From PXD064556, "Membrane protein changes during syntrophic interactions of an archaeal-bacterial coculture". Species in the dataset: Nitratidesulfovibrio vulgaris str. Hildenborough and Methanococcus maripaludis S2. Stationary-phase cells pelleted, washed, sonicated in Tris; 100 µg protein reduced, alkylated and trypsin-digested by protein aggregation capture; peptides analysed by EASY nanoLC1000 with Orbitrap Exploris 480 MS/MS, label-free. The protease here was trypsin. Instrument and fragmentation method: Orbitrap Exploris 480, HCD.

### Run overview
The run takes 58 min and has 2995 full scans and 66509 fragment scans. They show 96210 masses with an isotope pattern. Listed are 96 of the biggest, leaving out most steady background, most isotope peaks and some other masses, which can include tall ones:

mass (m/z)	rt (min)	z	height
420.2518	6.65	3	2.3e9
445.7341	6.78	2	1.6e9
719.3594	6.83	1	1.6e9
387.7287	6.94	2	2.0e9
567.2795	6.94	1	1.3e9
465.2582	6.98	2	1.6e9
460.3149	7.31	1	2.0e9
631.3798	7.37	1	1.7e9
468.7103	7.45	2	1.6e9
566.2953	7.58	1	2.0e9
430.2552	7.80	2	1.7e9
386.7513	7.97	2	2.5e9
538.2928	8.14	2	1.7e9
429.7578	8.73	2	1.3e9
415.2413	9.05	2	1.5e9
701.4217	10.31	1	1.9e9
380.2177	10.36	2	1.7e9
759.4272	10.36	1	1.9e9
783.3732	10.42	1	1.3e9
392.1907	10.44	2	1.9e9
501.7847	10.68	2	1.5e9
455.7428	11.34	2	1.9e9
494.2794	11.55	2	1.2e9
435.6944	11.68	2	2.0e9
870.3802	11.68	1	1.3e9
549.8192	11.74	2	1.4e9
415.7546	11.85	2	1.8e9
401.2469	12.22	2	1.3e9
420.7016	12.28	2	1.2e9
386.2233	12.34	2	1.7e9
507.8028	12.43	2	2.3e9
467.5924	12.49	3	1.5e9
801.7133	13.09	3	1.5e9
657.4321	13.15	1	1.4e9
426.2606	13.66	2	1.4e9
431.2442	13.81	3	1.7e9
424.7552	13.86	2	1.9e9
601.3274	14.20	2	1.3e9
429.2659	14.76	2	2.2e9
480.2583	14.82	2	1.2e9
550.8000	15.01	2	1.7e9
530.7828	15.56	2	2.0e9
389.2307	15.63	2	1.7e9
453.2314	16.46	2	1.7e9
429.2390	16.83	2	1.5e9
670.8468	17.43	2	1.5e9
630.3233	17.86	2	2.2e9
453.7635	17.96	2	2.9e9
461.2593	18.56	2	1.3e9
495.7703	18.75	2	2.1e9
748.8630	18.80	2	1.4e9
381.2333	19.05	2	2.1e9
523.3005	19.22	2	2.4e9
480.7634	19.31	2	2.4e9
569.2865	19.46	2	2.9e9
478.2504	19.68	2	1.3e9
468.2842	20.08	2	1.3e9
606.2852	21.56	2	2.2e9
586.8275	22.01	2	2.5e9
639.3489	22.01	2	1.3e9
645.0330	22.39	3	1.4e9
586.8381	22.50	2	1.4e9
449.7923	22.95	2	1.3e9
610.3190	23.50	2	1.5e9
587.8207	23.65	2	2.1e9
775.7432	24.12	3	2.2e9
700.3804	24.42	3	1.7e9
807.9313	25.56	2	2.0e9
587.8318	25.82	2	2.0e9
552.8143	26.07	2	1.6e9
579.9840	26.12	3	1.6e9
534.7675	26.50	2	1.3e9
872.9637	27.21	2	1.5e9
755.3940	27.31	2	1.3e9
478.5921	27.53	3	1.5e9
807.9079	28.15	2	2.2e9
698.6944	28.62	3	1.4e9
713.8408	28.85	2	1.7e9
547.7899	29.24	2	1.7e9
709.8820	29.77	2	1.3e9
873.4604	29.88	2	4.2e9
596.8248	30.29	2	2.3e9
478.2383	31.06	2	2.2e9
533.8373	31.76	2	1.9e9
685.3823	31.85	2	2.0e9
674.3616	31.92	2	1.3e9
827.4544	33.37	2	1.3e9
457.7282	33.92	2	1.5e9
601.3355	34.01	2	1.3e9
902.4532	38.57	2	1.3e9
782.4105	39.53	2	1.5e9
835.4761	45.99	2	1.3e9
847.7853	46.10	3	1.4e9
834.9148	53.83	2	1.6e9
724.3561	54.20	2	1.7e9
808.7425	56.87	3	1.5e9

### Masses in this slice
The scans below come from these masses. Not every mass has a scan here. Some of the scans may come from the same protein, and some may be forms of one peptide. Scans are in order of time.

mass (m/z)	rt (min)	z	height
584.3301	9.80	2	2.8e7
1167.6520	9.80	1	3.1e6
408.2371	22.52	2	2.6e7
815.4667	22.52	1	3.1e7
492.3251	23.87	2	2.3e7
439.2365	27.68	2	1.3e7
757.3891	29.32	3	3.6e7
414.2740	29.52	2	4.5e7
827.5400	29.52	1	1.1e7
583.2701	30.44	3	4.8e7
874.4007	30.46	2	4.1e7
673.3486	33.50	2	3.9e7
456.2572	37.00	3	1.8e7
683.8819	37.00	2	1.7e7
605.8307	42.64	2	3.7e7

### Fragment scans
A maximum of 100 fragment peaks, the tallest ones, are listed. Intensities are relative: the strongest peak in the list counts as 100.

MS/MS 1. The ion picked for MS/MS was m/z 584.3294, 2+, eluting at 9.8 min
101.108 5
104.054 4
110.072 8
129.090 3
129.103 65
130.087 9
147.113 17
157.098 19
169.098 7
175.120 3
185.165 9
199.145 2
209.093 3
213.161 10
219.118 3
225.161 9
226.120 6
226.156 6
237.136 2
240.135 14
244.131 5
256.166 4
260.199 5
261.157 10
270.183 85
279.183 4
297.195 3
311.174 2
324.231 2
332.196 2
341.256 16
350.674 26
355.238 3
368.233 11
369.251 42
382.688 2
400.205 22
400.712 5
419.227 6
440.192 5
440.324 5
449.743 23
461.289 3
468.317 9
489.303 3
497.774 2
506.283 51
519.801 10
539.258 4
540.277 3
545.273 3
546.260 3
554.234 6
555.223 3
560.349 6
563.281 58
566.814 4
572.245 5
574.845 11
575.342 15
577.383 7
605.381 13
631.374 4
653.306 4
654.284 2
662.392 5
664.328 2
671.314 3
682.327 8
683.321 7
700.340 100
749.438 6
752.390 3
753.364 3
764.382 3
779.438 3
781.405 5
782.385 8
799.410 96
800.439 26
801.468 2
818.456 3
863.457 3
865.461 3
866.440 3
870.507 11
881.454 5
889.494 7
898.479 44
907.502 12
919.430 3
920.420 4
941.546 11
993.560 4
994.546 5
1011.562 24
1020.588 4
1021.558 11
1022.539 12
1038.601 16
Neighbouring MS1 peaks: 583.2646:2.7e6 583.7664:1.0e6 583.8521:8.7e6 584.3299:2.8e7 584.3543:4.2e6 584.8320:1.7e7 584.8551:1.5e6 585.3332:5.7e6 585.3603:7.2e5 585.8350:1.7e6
Interpretation: GVLVVHGSSANK
Posterior probability: 99%
Other contenders: none in contention
Identified fragments: immonium K = 101.11, immonium H = 110.07, a2 = 129.10, y1-NH3 = 130.09, y1 = 147.11, b2 = 157.10, VL-CO internal = 185.17, VV internal = 199.15, VL internal = 213.16, VH internal = 237.14, y2-NH3 = 244.13, y2 = 261.16, b3 = 270.18, y3 = 332.20, a4 = 341.26, y7^2 = 350.67, b4 = 369.25, y8^2 = 400.21, y4 = 419.23, a5 = 440.32, y9^2 = 449.74, b5 = 468.32, y10-NH3^2 = 497.77, y10^2 = 506.28, y6-H2O = 545.27, y6-NH3 = 546.26, y6 = 563.28, a6 = 577.38, b6 = 605.38, y7-H2O = 682.33, y7-NH3 = 683.32, y7 = 700.34, b8 = 749.44, y8-H2O = 781.41, y8-NH3 = 782.39, y8 = 799.41, b9-H2O = 818.46, y9-NH3 = 881.45, b10-H2O = 889.49, y9 = 898.48, b10 = 907.50, y10-H2O = 993.56, y10-NH3 = 994.55, y10 = 1011.56

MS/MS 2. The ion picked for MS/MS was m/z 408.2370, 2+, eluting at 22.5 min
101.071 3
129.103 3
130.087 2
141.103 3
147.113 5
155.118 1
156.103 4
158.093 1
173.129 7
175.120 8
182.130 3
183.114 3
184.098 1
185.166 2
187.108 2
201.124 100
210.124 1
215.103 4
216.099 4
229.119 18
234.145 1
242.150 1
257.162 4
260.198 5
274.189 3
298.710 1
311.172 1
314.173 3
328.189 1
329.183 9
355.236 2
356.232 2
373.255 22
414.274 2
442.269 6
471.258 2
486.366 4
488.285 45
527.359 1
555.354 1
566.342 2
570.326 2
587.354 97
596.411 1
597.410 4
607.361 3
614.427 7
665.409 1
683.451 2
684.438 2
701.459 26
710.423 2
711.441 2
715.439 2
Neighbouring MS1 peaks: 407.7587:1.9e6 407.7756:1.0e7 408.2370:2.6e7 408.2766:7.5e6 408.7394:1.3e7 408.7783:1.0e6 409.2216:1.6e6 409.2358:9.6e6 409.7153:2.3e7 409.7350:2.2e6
Interpretation: DIVDVVR
Posterior probability: 99%
Other contenders: none in contention
Identified fragments: y1-NH3 = 158.09, y1 = 175.12, VD-CO internal = 187.11, a2 = 201.12, VD internal = 215.10, b2 = 229.12, y2-NH3 = 257.16, y2 = 274.19, VDV internal = 314.17, b3 = 328.19, y3-NH3 = 356.23, y3 = 373.26, y4-NH3 = 471.26, y4 = 488.29, y5-NH3 = 570.33, y5 = 587.35

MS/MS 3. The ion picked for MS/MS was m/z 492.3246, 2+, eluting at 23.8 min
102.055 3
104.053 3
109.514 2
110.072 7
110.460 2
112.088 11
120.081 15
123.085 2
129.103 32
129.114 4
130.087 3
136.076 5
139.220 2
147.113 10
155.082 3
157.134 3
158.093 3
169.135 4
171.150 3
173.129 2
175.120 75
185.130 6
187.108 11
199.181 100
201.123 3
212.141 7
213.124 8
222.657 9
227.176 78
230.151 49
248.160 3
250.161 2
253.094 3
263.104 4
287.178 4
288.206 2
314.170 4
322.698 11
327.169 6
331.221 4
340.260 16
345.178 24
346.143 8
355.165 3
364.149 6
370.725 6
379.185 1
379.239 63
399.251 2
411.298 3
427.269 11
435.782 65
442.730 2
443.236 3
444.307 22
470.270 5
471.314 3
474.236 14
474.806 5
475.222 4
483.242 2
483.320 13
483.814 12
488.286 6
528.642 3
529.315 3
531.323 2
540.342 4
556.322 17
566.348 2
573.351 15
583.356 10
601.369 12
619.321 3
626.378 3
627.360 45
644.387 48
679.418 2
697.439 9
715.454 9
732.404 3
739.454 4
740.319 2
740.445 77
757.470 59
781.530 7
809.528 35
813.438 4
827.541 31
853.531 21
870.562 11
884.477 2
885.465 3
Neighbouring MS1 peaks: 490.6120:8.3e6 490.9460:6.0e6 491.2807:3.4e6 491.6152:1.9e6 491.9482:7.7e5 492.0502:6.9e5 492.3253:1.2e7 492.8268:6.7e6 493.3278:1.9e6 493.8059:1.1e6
Interpretation: LLLAELRR
Posterior probability: 99%
Other contenders: none in contention
Identified fragments: immonium E = 102.06, immonium R-NH3 = 112.09, immonium R = 129.11, LA-CO internal = 157.13, y1-NH3 = 158.09, y1 = 175.12, LA internal = 185.13, a2 = 199.18, b2 = 227.18, y4^2 = 287.18, LAE internal = 314.17, y5^2 = 322.70, y2 = 331.22, b3 = 340.26, y6-NH3^2 = 370.73, y6^2 = 379.24, b4 = 411.30, y7-NH3^2 = 427.27, y7^2 = 435.78, y3 = 444.31, parent-H2O^2 = 483.32, parent-NH3^2 = 483.81, b5 = 540.34, y4-NH3 = 556.32, y4 = 573.35, y5-H2O = 626.38, y5-NH3 = 627.36, y5 = 644.39, y6-H2O = 739.45, y6-NH3 = 740.45, y6 = 757.47, a7 = 781.53, b7 = 809.53, y7-NH3 = 853.53, y7 = 870.56

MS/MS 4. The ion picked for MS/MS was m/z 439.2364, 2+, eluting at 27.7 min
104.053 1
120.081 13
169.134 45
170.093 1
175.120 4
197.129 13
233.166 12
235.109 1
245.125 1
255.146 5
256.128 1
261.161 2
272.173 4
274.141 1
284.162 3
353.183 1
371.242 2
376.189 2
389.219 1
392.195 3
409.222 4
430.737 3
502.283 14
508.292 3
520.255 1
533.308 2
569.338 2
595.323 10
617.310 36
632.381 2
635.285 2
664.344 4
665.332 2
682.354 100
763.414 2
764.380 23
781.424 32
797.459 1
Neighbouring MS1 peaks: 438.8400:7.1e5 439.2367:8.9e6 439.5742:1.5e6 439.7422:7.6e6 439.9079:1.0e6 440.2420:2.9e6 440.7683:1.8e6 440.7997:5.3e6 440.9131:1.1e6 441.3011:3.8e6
Interpretation: IFDMVPR
Posterior probability: 99%
Other contenders: none in contention
Identified fragments: immonium M = 104.05, immonium F = 120.08, y1 = 175.12, a2 = 233.17, y2-NH3 = 255.15, b2 = 261.16, y2 = 272.17, y3 = 371.24, b3 = 376.19, y4 = 502.28, y5 = 617.31, y6 = 764.38

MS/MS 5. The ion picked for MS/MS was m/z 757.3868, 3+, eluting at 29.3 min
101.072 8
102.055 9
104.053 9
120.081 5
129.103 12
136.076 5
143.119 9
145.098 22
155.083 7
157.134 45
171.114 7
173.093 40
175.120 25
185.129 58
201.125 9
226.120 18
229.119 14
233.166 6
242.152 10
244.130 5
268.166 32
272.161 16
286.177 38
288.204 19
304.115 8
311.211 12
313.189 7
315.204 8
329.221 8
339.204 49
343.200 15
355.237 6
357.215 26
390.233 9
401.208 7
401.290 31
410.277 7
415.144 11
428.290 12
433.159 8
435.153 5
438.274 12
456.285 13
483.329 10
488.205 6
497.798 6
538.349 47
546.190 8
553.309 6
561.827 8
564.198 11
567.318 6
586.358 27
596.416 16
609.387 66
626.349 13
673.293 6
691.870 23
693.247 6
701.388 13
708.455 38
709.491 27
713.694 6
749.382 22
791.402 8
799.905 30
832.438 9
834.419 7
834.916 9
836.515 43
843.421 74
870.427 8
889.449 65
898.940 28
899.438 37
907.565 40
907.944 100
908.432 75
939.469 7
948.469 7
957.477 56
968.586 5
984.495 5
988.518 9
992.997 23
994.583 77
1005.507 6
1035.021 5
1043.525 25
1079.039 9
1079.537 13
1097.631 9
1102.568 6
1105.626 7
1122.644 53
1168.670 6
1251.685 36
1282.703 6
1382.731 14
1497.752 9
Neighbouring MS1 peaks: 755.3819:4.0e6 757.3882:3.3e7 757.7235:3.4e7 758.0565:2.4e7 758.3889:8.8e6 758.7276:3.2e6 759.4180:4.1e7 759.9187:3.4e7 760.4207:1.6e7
Interpretation: LATAVESTDMEQSAQVAHLLR
Posterior probability: 99%
Other contenders: none in contention
Identified fragments: immonium Q = 101.07, immonium E = 102.06, immonium M = 104.05, AV-CO internal = 143.12, AT-CO internal = 145.10, AT-H2O internal = 155.08, a2 = 157.13, AV internal = 171.11, AT internal = 173.09, y1 = 175.12, b2 = 185.13, VE-CO internal = 201.13, ATA-H2O internal = 226.12, VE internal = 229.12, ATA internal = 244.13, b3-H2O = 268.17, TAV internal = 272.16, b3 = 286.18, y2 = 288.20, STD internal = 304.12, a4 = 329.22, b4-H2O = 339.20, ATAV internal = 343.20, b4 = 357.22, TAVE internal = 401.21, y3 = 401.29, a5 = 428.29, ESTD internal = 433.16, STDM internal = 435.15, b5-H2O = 438.27, b5 = 456.29, y9^2 = 497.80, y4 = 538.35, y10-NH3^2 = 553.31, y10^2 = 561.83, b6-H2O = 567.32, y5 = 609.39, y11^2 = 626.35, y12^2 = 691.87, y6 = 708.46, y13^2 = 749.38, y14^2 = 799.91, y15-H2O^2 = 834.42, y15-NH3^2 = 834.92, y7 = 836.52, y15^2 = 843.42, b9-H2O = 870.43, y16-H2O^2 = 898.94, y16-NH3^2 = 899.44, y16^2 = 907.94, y17-H2O^2 = 948.47, y17^2 = 957.48, y18^2 = 993.00, y9 = 994.58, y19^2 = 1043.53, y20^2 = 1079.04, y20^2+i = 1079.54, y10-NH3 = 1105.63, y10 = 1122.64, y11 = 1251.69, y12 = 1382.73, y13 = 1497.75
Apparently also in the isolation window: KAAVILISDGEANVGMDPVTAAK/3 at m/z 757.41, with b5 = 483.33, y6 = 586.36, b6 = 596.42, y7 = 701.39, y9 = 889.45, b10 = 968.59, y10 = 988.52, b11 = 1097.63, y11 = 1102.57, b12 = 1168.67, b13 = 1282.70

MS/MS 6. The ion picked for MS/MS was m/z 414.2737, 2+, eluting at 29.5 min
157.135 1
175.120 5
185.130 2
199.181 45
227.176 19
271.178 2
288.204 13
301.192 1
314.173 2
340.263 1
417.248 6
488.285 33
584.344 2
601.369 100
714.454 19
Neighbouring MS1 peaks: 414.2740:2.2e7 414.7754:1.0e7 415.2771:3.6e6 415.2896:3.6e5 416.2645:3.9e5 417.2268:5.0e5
Against scan 3, the neutral mass is about 156.10 Da lighter. Shared peaks include scan 3's b2, b3 and y1. Moved by the same mass, divided by the ion's charge: scan 3's y3 to 288.20 (y2 here), y4 to 417.25 (y3 here), y5 to 488.29 (y4 here), y6 to 601.37 (y5 here), y6^2 to 301.19 (y5^2 here).
Interpretation: LLLAELR
Posterior probability: 99%
Other contenders: none in contention
Identified fragments: LA-CO internal = 157.14, y1 = 175.12, LA internal = 185.13, a2 = 199.18, b2 = 227.18, y2-NH3 = 271.18, y2 = 288.20, y5^2 = 301.19, LAE internal = 314.17, b3 = 340.26, y3 = 417.25, y4 = 488.29, y5-NH3 = 584.34, y5 = 601.37, y6 = 714.45

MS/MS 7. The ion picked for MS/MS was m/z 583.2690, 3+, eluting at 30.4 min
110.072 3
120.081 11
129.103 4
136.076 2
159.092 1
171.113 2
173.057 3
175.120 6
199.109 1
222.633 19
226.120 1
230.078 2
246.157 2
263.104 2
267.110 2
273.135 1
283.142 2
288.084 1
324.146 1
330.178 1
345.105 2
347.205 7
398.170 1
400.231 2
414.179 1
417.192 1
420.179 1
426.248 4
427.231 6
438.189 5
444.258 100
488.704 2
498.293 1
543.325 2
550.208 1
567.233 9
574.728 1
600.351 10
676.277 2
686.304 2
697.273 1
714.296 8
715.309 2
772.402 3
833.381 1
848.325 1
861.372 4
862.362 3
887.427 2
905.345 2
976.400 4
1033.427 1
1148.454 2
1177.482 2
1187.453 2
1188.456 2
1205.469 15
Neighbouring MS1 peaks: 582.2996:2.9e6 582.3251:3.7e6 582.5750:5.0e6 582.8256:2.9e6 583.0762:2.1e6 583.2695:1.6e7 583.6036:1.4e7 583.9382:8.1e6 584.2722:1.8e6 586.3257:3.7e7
Interpretation: NWHEFFDGDGVPTAR
Posterior probability: 99%
Other contenders: none in contention
Identified fragments: immonium H = 110.07, immonium F = 120.08, immonium W = 159.09, PT-CO internal = 171.11, DG internal = 173.06, y1 = 175.12, PT internal = 199.11, y4^2 = 222.63, GDG internal = 230.08, y2 = 246.16, FD internal = 263.10, HE internal = 267.11, a2 = 273.14, DGD internal = 288.08, WH internal = 324.15, y3-NH3 = 330.18, DGDG internal = 345.11, y3 = 347.21, HEF internal = 414.18, b3-H2O = 420.18, y4-H2O = 426.25, y4-NH3 = 427.23, b3 = 438.19, y4 = 444.26, b7^2 = 488.70, y5 = 543.33, b4-NH3 = 550.21, b4 = 567.23, b9^2 = 574.73, y6 = 600.35, a5 = 686.30, b5-NH3 = 697.27, b5 = 714.30, y8 = 772.40, a6 = 833.38, b6 = 861.37, y9 = 887.43, b7 = 976.40, b8 = 1033.43, b9 = 1148.45, a10 = 1177.48, b10-H2O = 1187.45, b10-H2O+i = 1188.46, b10 = 1205.47

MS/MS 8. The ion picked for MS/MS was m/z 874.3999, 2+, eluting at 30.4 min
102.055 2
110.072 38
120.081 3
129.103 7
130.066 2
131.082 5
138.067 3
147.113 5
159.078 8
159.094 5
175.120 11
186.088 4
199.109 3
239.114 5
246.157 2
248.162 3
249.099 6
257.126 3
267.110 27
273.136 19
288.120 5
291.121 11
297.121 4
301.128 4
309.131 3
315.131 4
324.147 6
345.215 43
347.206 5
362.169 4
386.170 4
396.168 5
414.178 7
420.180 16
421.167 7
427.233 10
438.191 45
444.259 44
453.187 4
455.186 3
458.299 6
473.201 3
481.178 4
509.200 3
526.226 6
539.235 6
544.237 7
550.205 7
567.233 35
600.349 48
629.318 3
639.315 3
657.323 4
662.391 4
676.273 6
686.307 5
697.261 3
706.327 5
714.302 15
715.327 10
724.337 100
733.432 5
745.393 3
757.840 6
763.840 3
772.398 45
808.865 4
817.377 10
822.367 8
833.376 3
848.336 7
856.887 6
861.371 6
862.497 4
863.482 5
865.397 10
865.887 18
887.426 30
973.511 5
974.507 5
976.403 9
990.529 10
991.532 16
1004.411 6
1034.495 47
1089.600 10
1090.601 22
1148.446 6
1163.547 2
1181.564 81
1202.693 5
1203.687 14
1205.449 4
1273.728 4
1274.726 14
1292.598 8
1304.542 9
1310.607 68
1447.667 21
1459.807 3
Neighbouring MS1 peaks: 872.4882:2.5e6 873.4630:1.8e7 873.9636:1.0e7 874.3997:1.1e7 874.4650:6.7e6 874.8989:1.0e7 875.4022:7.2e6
Same neutral mass as scan 7, at another charge and at about the same time. Recurring here: that scan's b9, y1, y2, y3, y4, y6, y8 and y9.
Interpretation: NWHEFFDGDGVPTAR
Posterior probability: 99%
Other contenders: none in contention
Identified fragments: immonium E = 102.06, immonium H = 110.07, immonium F = 120.08, immonium W = 159.09, y1 = 175.12, PT internal = 199.11, HE-CO internal = 239.11, y2 = 246.16, HE-H2O internal = 249.10, HE internal = 267.11, a2 = 273.14, b2 = 301.13, WH internal = 324.15, y3 = 347.21, HEF-H2O internal = 396.17, HEF internal = 414.18, b3-H2O = 420.18, b3-NH3 = 421.17, y4-NH3 = 427.23, b3 = 438.19, y4 = 444.26, WHE internal = 453.19, a4 = 539.24, b4-NH3 = 550.21, b4 = 567.23, y6 = 600.35, a5 = 686.31, b5 = 714.30, y13-H2O^2 = 715.33, y13^2 = 724.34, y8 = 772.40, y14-NH3^2 = 808.87, y14^2 = 817.38, a6 = 833.38, b6 = 861.37, parent-H2O^2 = 865.40, parent-NH3^2 = 865.89, y9 = 887.43, b7 = 976.40, y10 = 1034.50, b9 = 1148.45, y11-H2O = 1163.55, y11 = 1181.56, y12-H2O = 1292.60, b11 = 1304.54, y12 = 1310.61, y13 = 1447.67
Apparently also in the isolation window: SAEGQALVQEAGFIPTK/2 at m/z 873.46, with y1 = 147.11, b2 = 159.08, y2 = 248.16, b3 = 288.12, y3 = 345.22, y4 = 458.30, b5 = 473.20, b6 = 544.24, b7 = 657.32, y6 = 662.39, y7 = 733.43, y9 = 990.53, y10 = 1089.60, y12 = 1273.73

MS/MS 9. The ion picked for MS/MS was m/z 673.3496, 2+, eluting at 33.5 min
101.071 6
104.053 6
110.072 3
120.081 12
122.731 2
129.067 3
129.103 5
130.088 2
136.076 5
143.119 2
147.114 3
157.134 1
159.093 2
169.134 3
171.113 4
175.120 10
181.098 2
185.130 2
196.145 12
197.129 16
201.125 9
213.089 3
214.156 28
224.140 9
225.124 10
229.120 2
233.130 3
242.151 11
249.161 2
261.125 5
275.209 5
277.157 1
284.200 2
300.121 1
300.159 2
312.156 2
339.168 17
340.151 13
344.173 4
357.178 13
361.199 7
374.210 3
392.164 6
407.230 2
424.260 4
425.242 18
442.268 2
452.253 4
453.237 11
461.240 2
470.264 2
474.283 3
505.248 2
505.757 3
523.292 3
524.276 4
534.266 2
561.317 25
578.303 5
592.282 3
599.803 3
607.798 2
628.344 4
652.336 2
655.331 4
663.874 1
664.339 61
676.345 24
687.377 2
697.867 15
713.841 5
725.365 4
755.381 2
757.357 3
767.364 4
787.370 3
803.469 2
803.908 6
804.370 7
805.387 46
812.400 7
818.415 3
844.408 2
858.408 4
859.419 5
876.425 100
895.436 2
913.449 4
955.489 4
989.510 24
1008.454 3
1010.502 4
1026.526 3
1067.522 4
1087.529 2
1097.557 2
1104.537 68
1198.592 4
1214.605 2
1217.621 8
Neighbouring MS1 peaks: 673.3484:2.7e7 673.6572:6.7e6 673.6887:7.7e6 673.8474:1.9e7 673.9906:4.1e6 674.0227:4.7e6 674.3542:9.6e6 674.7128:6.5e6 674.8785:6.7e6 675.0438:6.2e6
Interpretation: QLDIAEDSLWR
Posterior probability: 90%
Other contenders: none in contention
Identified fragments: a1 = 101.07, IA-CO internal = 157.13, immonium W = 159.09, y1 = 175.12, IA internal = 185.13, SL internal = 201.13, a2 = 214.16, b2-H2O = 224.14, b2-NH3 = 225.12, LD internal = 229.12, b2 = 242.15, DIA internal = 300.16, b3-H2O = 339.17, b3-NH3 = 340.15, y2-NH3 = 344.17, b3 = 357.18, y2 = 361.20, a4 = 442.27, b4-H2O = 452.25, b4-NH3 = 453.24, b4 = 470.26, y3 = 474.28, b5-H2O = 523.29, b5-NH3 = 524.28, y4 = 561.32, b6-H2O = 652.34, parent-H2O^2 = 664.34, y5 = 676.35, b7-H2O = 767.36, y6-H2O = 787.37, y6 = 805.39, y7-H2O = 858.41, y7 = 876.43, y8 = 989.51, y9 = 1104.54, y10 = 1217.62
Apparently also in the isolation window: LGIEPDPVTAAHMAELAGAR/3 at m/z 673.69, with b2 = 171.11, b3 = 284.20, y7 = 687.38, y10 = 1026.53, y11 = 1097.56

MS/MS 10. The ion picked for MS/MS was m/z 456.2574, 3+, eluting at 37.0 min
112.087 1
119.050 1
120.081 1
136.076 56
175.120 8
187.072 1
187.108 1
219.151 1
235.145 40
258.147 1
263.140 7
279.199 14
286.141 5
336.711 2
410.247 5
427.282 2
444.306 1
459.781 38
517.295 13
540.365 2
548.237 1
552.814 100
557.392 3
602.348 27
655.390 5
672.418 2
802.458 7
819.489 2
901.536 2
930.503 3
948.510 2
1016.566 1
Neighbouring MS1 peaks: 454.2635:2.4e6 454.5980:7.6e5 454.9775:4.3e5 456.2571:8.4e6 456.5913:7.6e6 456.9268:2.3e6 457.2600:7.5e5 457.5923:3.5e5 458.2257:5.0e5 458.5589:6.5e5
Interpretation: YVADVFDILRR
Posterior probability: 99%
Other contenders: none in contention
Identified fragments: immonium R-NH3 = 112.09, immonium F = 120.08, immonium Y = 136.08, y1 = 175.12, AD internal = 187.07, a2 = 235.15, b2 = 263.14, y4^2 = 279.20, VAD internal = 286.14, y5^2 = 336.71, y6^2 = 410.25, y3-NH3 = 427.28, y3 = 444.31, y7^2 = 459.78, y8^2 = 517.30, y4-NH3 = 540.37, y9^2 = 552.81, y4 = 557.39, y10^2 = 602.35, y5-NH3 = 655.39, y5 = 672.42, y6-NH3 = 802.46, y6 = 819.49, y7-NH3 = 901.54

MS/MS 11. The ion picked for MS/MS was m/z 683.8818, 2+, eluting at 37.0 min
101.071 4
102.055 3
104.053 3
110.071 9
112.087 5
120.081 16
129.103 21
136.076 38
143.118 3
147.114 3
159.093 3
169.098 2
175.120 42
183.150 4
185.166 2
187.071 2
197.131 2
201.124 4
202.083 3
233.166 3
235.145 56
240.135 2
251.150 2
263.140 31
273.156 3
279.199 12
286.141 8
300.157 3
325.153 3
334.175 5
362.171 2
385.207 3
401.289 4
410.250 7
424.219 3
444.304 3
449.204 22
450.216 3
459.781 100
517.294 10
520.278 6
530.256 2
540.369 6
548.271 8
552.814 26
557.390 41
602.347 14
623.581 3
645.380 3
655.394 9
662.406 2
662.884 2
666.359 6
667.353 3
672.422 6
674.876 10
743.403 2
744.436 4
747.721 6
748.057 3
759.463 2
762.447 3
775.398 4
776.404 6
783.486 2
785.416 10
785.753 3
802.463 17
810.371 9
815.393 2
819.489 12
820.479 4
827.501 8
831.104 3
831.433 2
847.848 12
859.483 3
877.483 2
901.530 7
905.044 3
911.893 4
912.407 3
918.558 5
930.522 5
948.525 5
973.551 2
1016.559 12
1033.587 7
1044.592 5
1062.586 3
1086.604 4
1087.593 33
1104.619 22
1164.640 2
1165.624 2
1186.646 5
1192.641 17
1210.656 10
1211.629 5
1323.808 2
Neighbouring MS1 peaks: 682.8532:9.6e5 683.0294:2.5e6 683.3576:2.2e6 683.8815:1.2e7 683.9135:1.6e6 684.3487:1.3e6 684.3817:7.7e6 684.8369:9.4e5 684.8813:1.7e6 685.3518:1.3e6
Same neutral mass as scan 10, at another charge and at about the same time. Shared peaks include that scan's y4, y5, y6, y6^2, y7^2, y8^2, y9^2 and y10^2.
Interpretation: YVADVFDILRR
Posterior probability: 99%
Other contenders: none in contention
Identified fragments: immonium R-NH3 = 112.09, immonium F = 120.08, immonium Y = 136.08, y1 = 175.12, AD internal = 187.07, a2 = 235.15, b2 = 263.14, VAD internal = 286.14, b3 = 334.18, DVF internal = 362.17, VADV internal = 385.21, y6^2 = 410.25, y3 = 444.30, b4 = 449.20, y7^2 = 459.78, y8^2 = 517.29, a5 = 520.28, b5-H2O = 530.26, y4-NH3 = 540.37, b5 = 548.27, y9^2 = 552.81, y4 = 557.39, y10^2 = 602.35, y5-NH3 = 655.39, y5 = 672.42, parent-H2O^2 = 674.88, y6-NH3 = 802.46, b7 = 810.37, y6 = 819.49, y7-NH3 = 901.53, y7 = 918.56, y8-NH3 = 1016.56, y8 = 1033.59, y9-H2O = 1086.60, y9-NH3 = 1087.59, y9 = 1104.62, a10 = 1164.64, b10 = 1192.64

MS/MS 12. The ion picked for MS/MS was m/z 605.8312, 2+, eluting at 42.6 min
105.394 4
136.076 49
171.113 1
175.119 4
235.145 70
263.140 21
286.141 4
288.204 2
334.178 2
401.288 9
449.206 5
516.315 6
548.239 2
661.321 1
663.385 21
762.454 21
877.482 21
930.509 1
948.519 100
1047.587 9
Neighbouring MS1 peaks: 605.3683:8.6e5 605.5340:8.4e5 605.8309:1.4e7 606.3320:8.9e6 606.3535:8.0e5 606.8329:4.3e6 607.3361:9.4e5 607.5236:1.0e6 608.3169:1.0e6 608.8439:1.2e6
Compared with scan 11, this peptide measures about 156.10 Da lighter. Shared peaks include that scan's b2, b3, b4 and y1. Shifted by that mass: scan 11's y3 to 288.20 (y2 here), y4 to 401.29 (y3 here), y5 to 516.32 (y4 here), y6 to 663.39 (y5 here), y7 to 762.45 (y6 here).
Interpretation: YVADVFDILR
Posterior probability: 99%
Other contenders: none in contention
Identified fragments: immonium Y = 136.08, VA internal = 171.11, y1 = 175.12, a2 = 235.15, b2 = 263.14, VAD internal = 286.14, y2 = 288.20, b3 = 334.18, y3 = 401.29, b4 = 449.21, y4 = 516.32, y5 = 663.39, y6 = 762.45, y7 = 877.48, y8-H2O = 930.51, y8 = 948.52, y9 = 1047.59

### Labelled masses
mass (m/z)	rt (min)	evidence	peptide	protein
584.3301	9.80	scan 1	GVLVVHGSSANK	Glu/Leu/Phe/Val dehydrogenase family protein (Q72DG5)
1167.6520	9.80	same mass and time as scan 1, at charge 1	GVLVVHGSSANK	Glu/Leu/Phe/Val dehydrogenase family protein (Q72DG5)
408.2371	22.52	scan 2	DIVDVVR	Glu/Leu/Phe/Val dehydrogenase family protein (Q72DG5)
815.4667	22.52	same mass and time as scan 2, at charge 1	DIVDVVR	Glu/Leu/Phe/Val dehydrogenase family protein (Q72DG5)
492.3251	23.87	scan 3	LLLAELRR	Glu/Leu/Phe/Val dehydrogenase family protein (Q72DG5)
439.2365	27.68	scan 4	IFDMVPR	Glu/Leu/Phe/Val dehydrogenase family protein (Q72DG5)
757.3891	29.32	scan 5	LATAVESTDMEQSAQVAHLLR	Glu/Leu/Phe/Val dehydrogenase family protein (Q72DG5)
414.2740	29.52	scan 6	LLLAELR	Glu/Leu/Phe/Val dehydrogenase family protein (Q72DG5)
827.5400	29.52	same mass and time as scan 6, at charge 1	LLLAELR	Glu/Leu/Phe/Val dehydrogenase family protein (Q72DG5)
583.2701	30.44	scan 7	NWHEFFDGDGVPTAR	Glu/Leu/Phe/Val dehydrogenase family protein (Q72DG5)
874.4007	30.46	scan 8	NWHEFFDGDGVPTAR	Glu/Leu/Phe/Val dehydrogenase family protein (Q72DG5)
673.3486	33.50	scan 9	QLDIAEDSLWR	Glu/Leu/Phe/Val dehydrogenase family protein (Q72DG5)
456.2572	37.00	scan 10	YVADVFDILRR	Glu/Leu/Phe/Val dehydrogenase family protein (Q72DG5)
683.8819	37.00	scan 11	YVADVFDILRR	Glu/Leu/Phe/Val dehydrogenase family protein (Q72DG5)
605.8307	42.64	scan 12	YVADVFDILR	Glu/Leu/Phe/Val dehydrogenase family protein (Q72DG5)

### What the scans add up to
- Scans 1, 2, 3, 4, 5, 6, 7, 8, 9, 10, 11 and 12: 10 peptides of Glu/Leu/Phe/Val dehydrogenase family protein (DVU_0964, Q72DG5, Nitratidesulfovibrio vulgaris). These scans cover residues 744-758, 780-791, 819-829, 837-844, 877-887, 906-912, 944-950 and 962-982 of its 997 residues.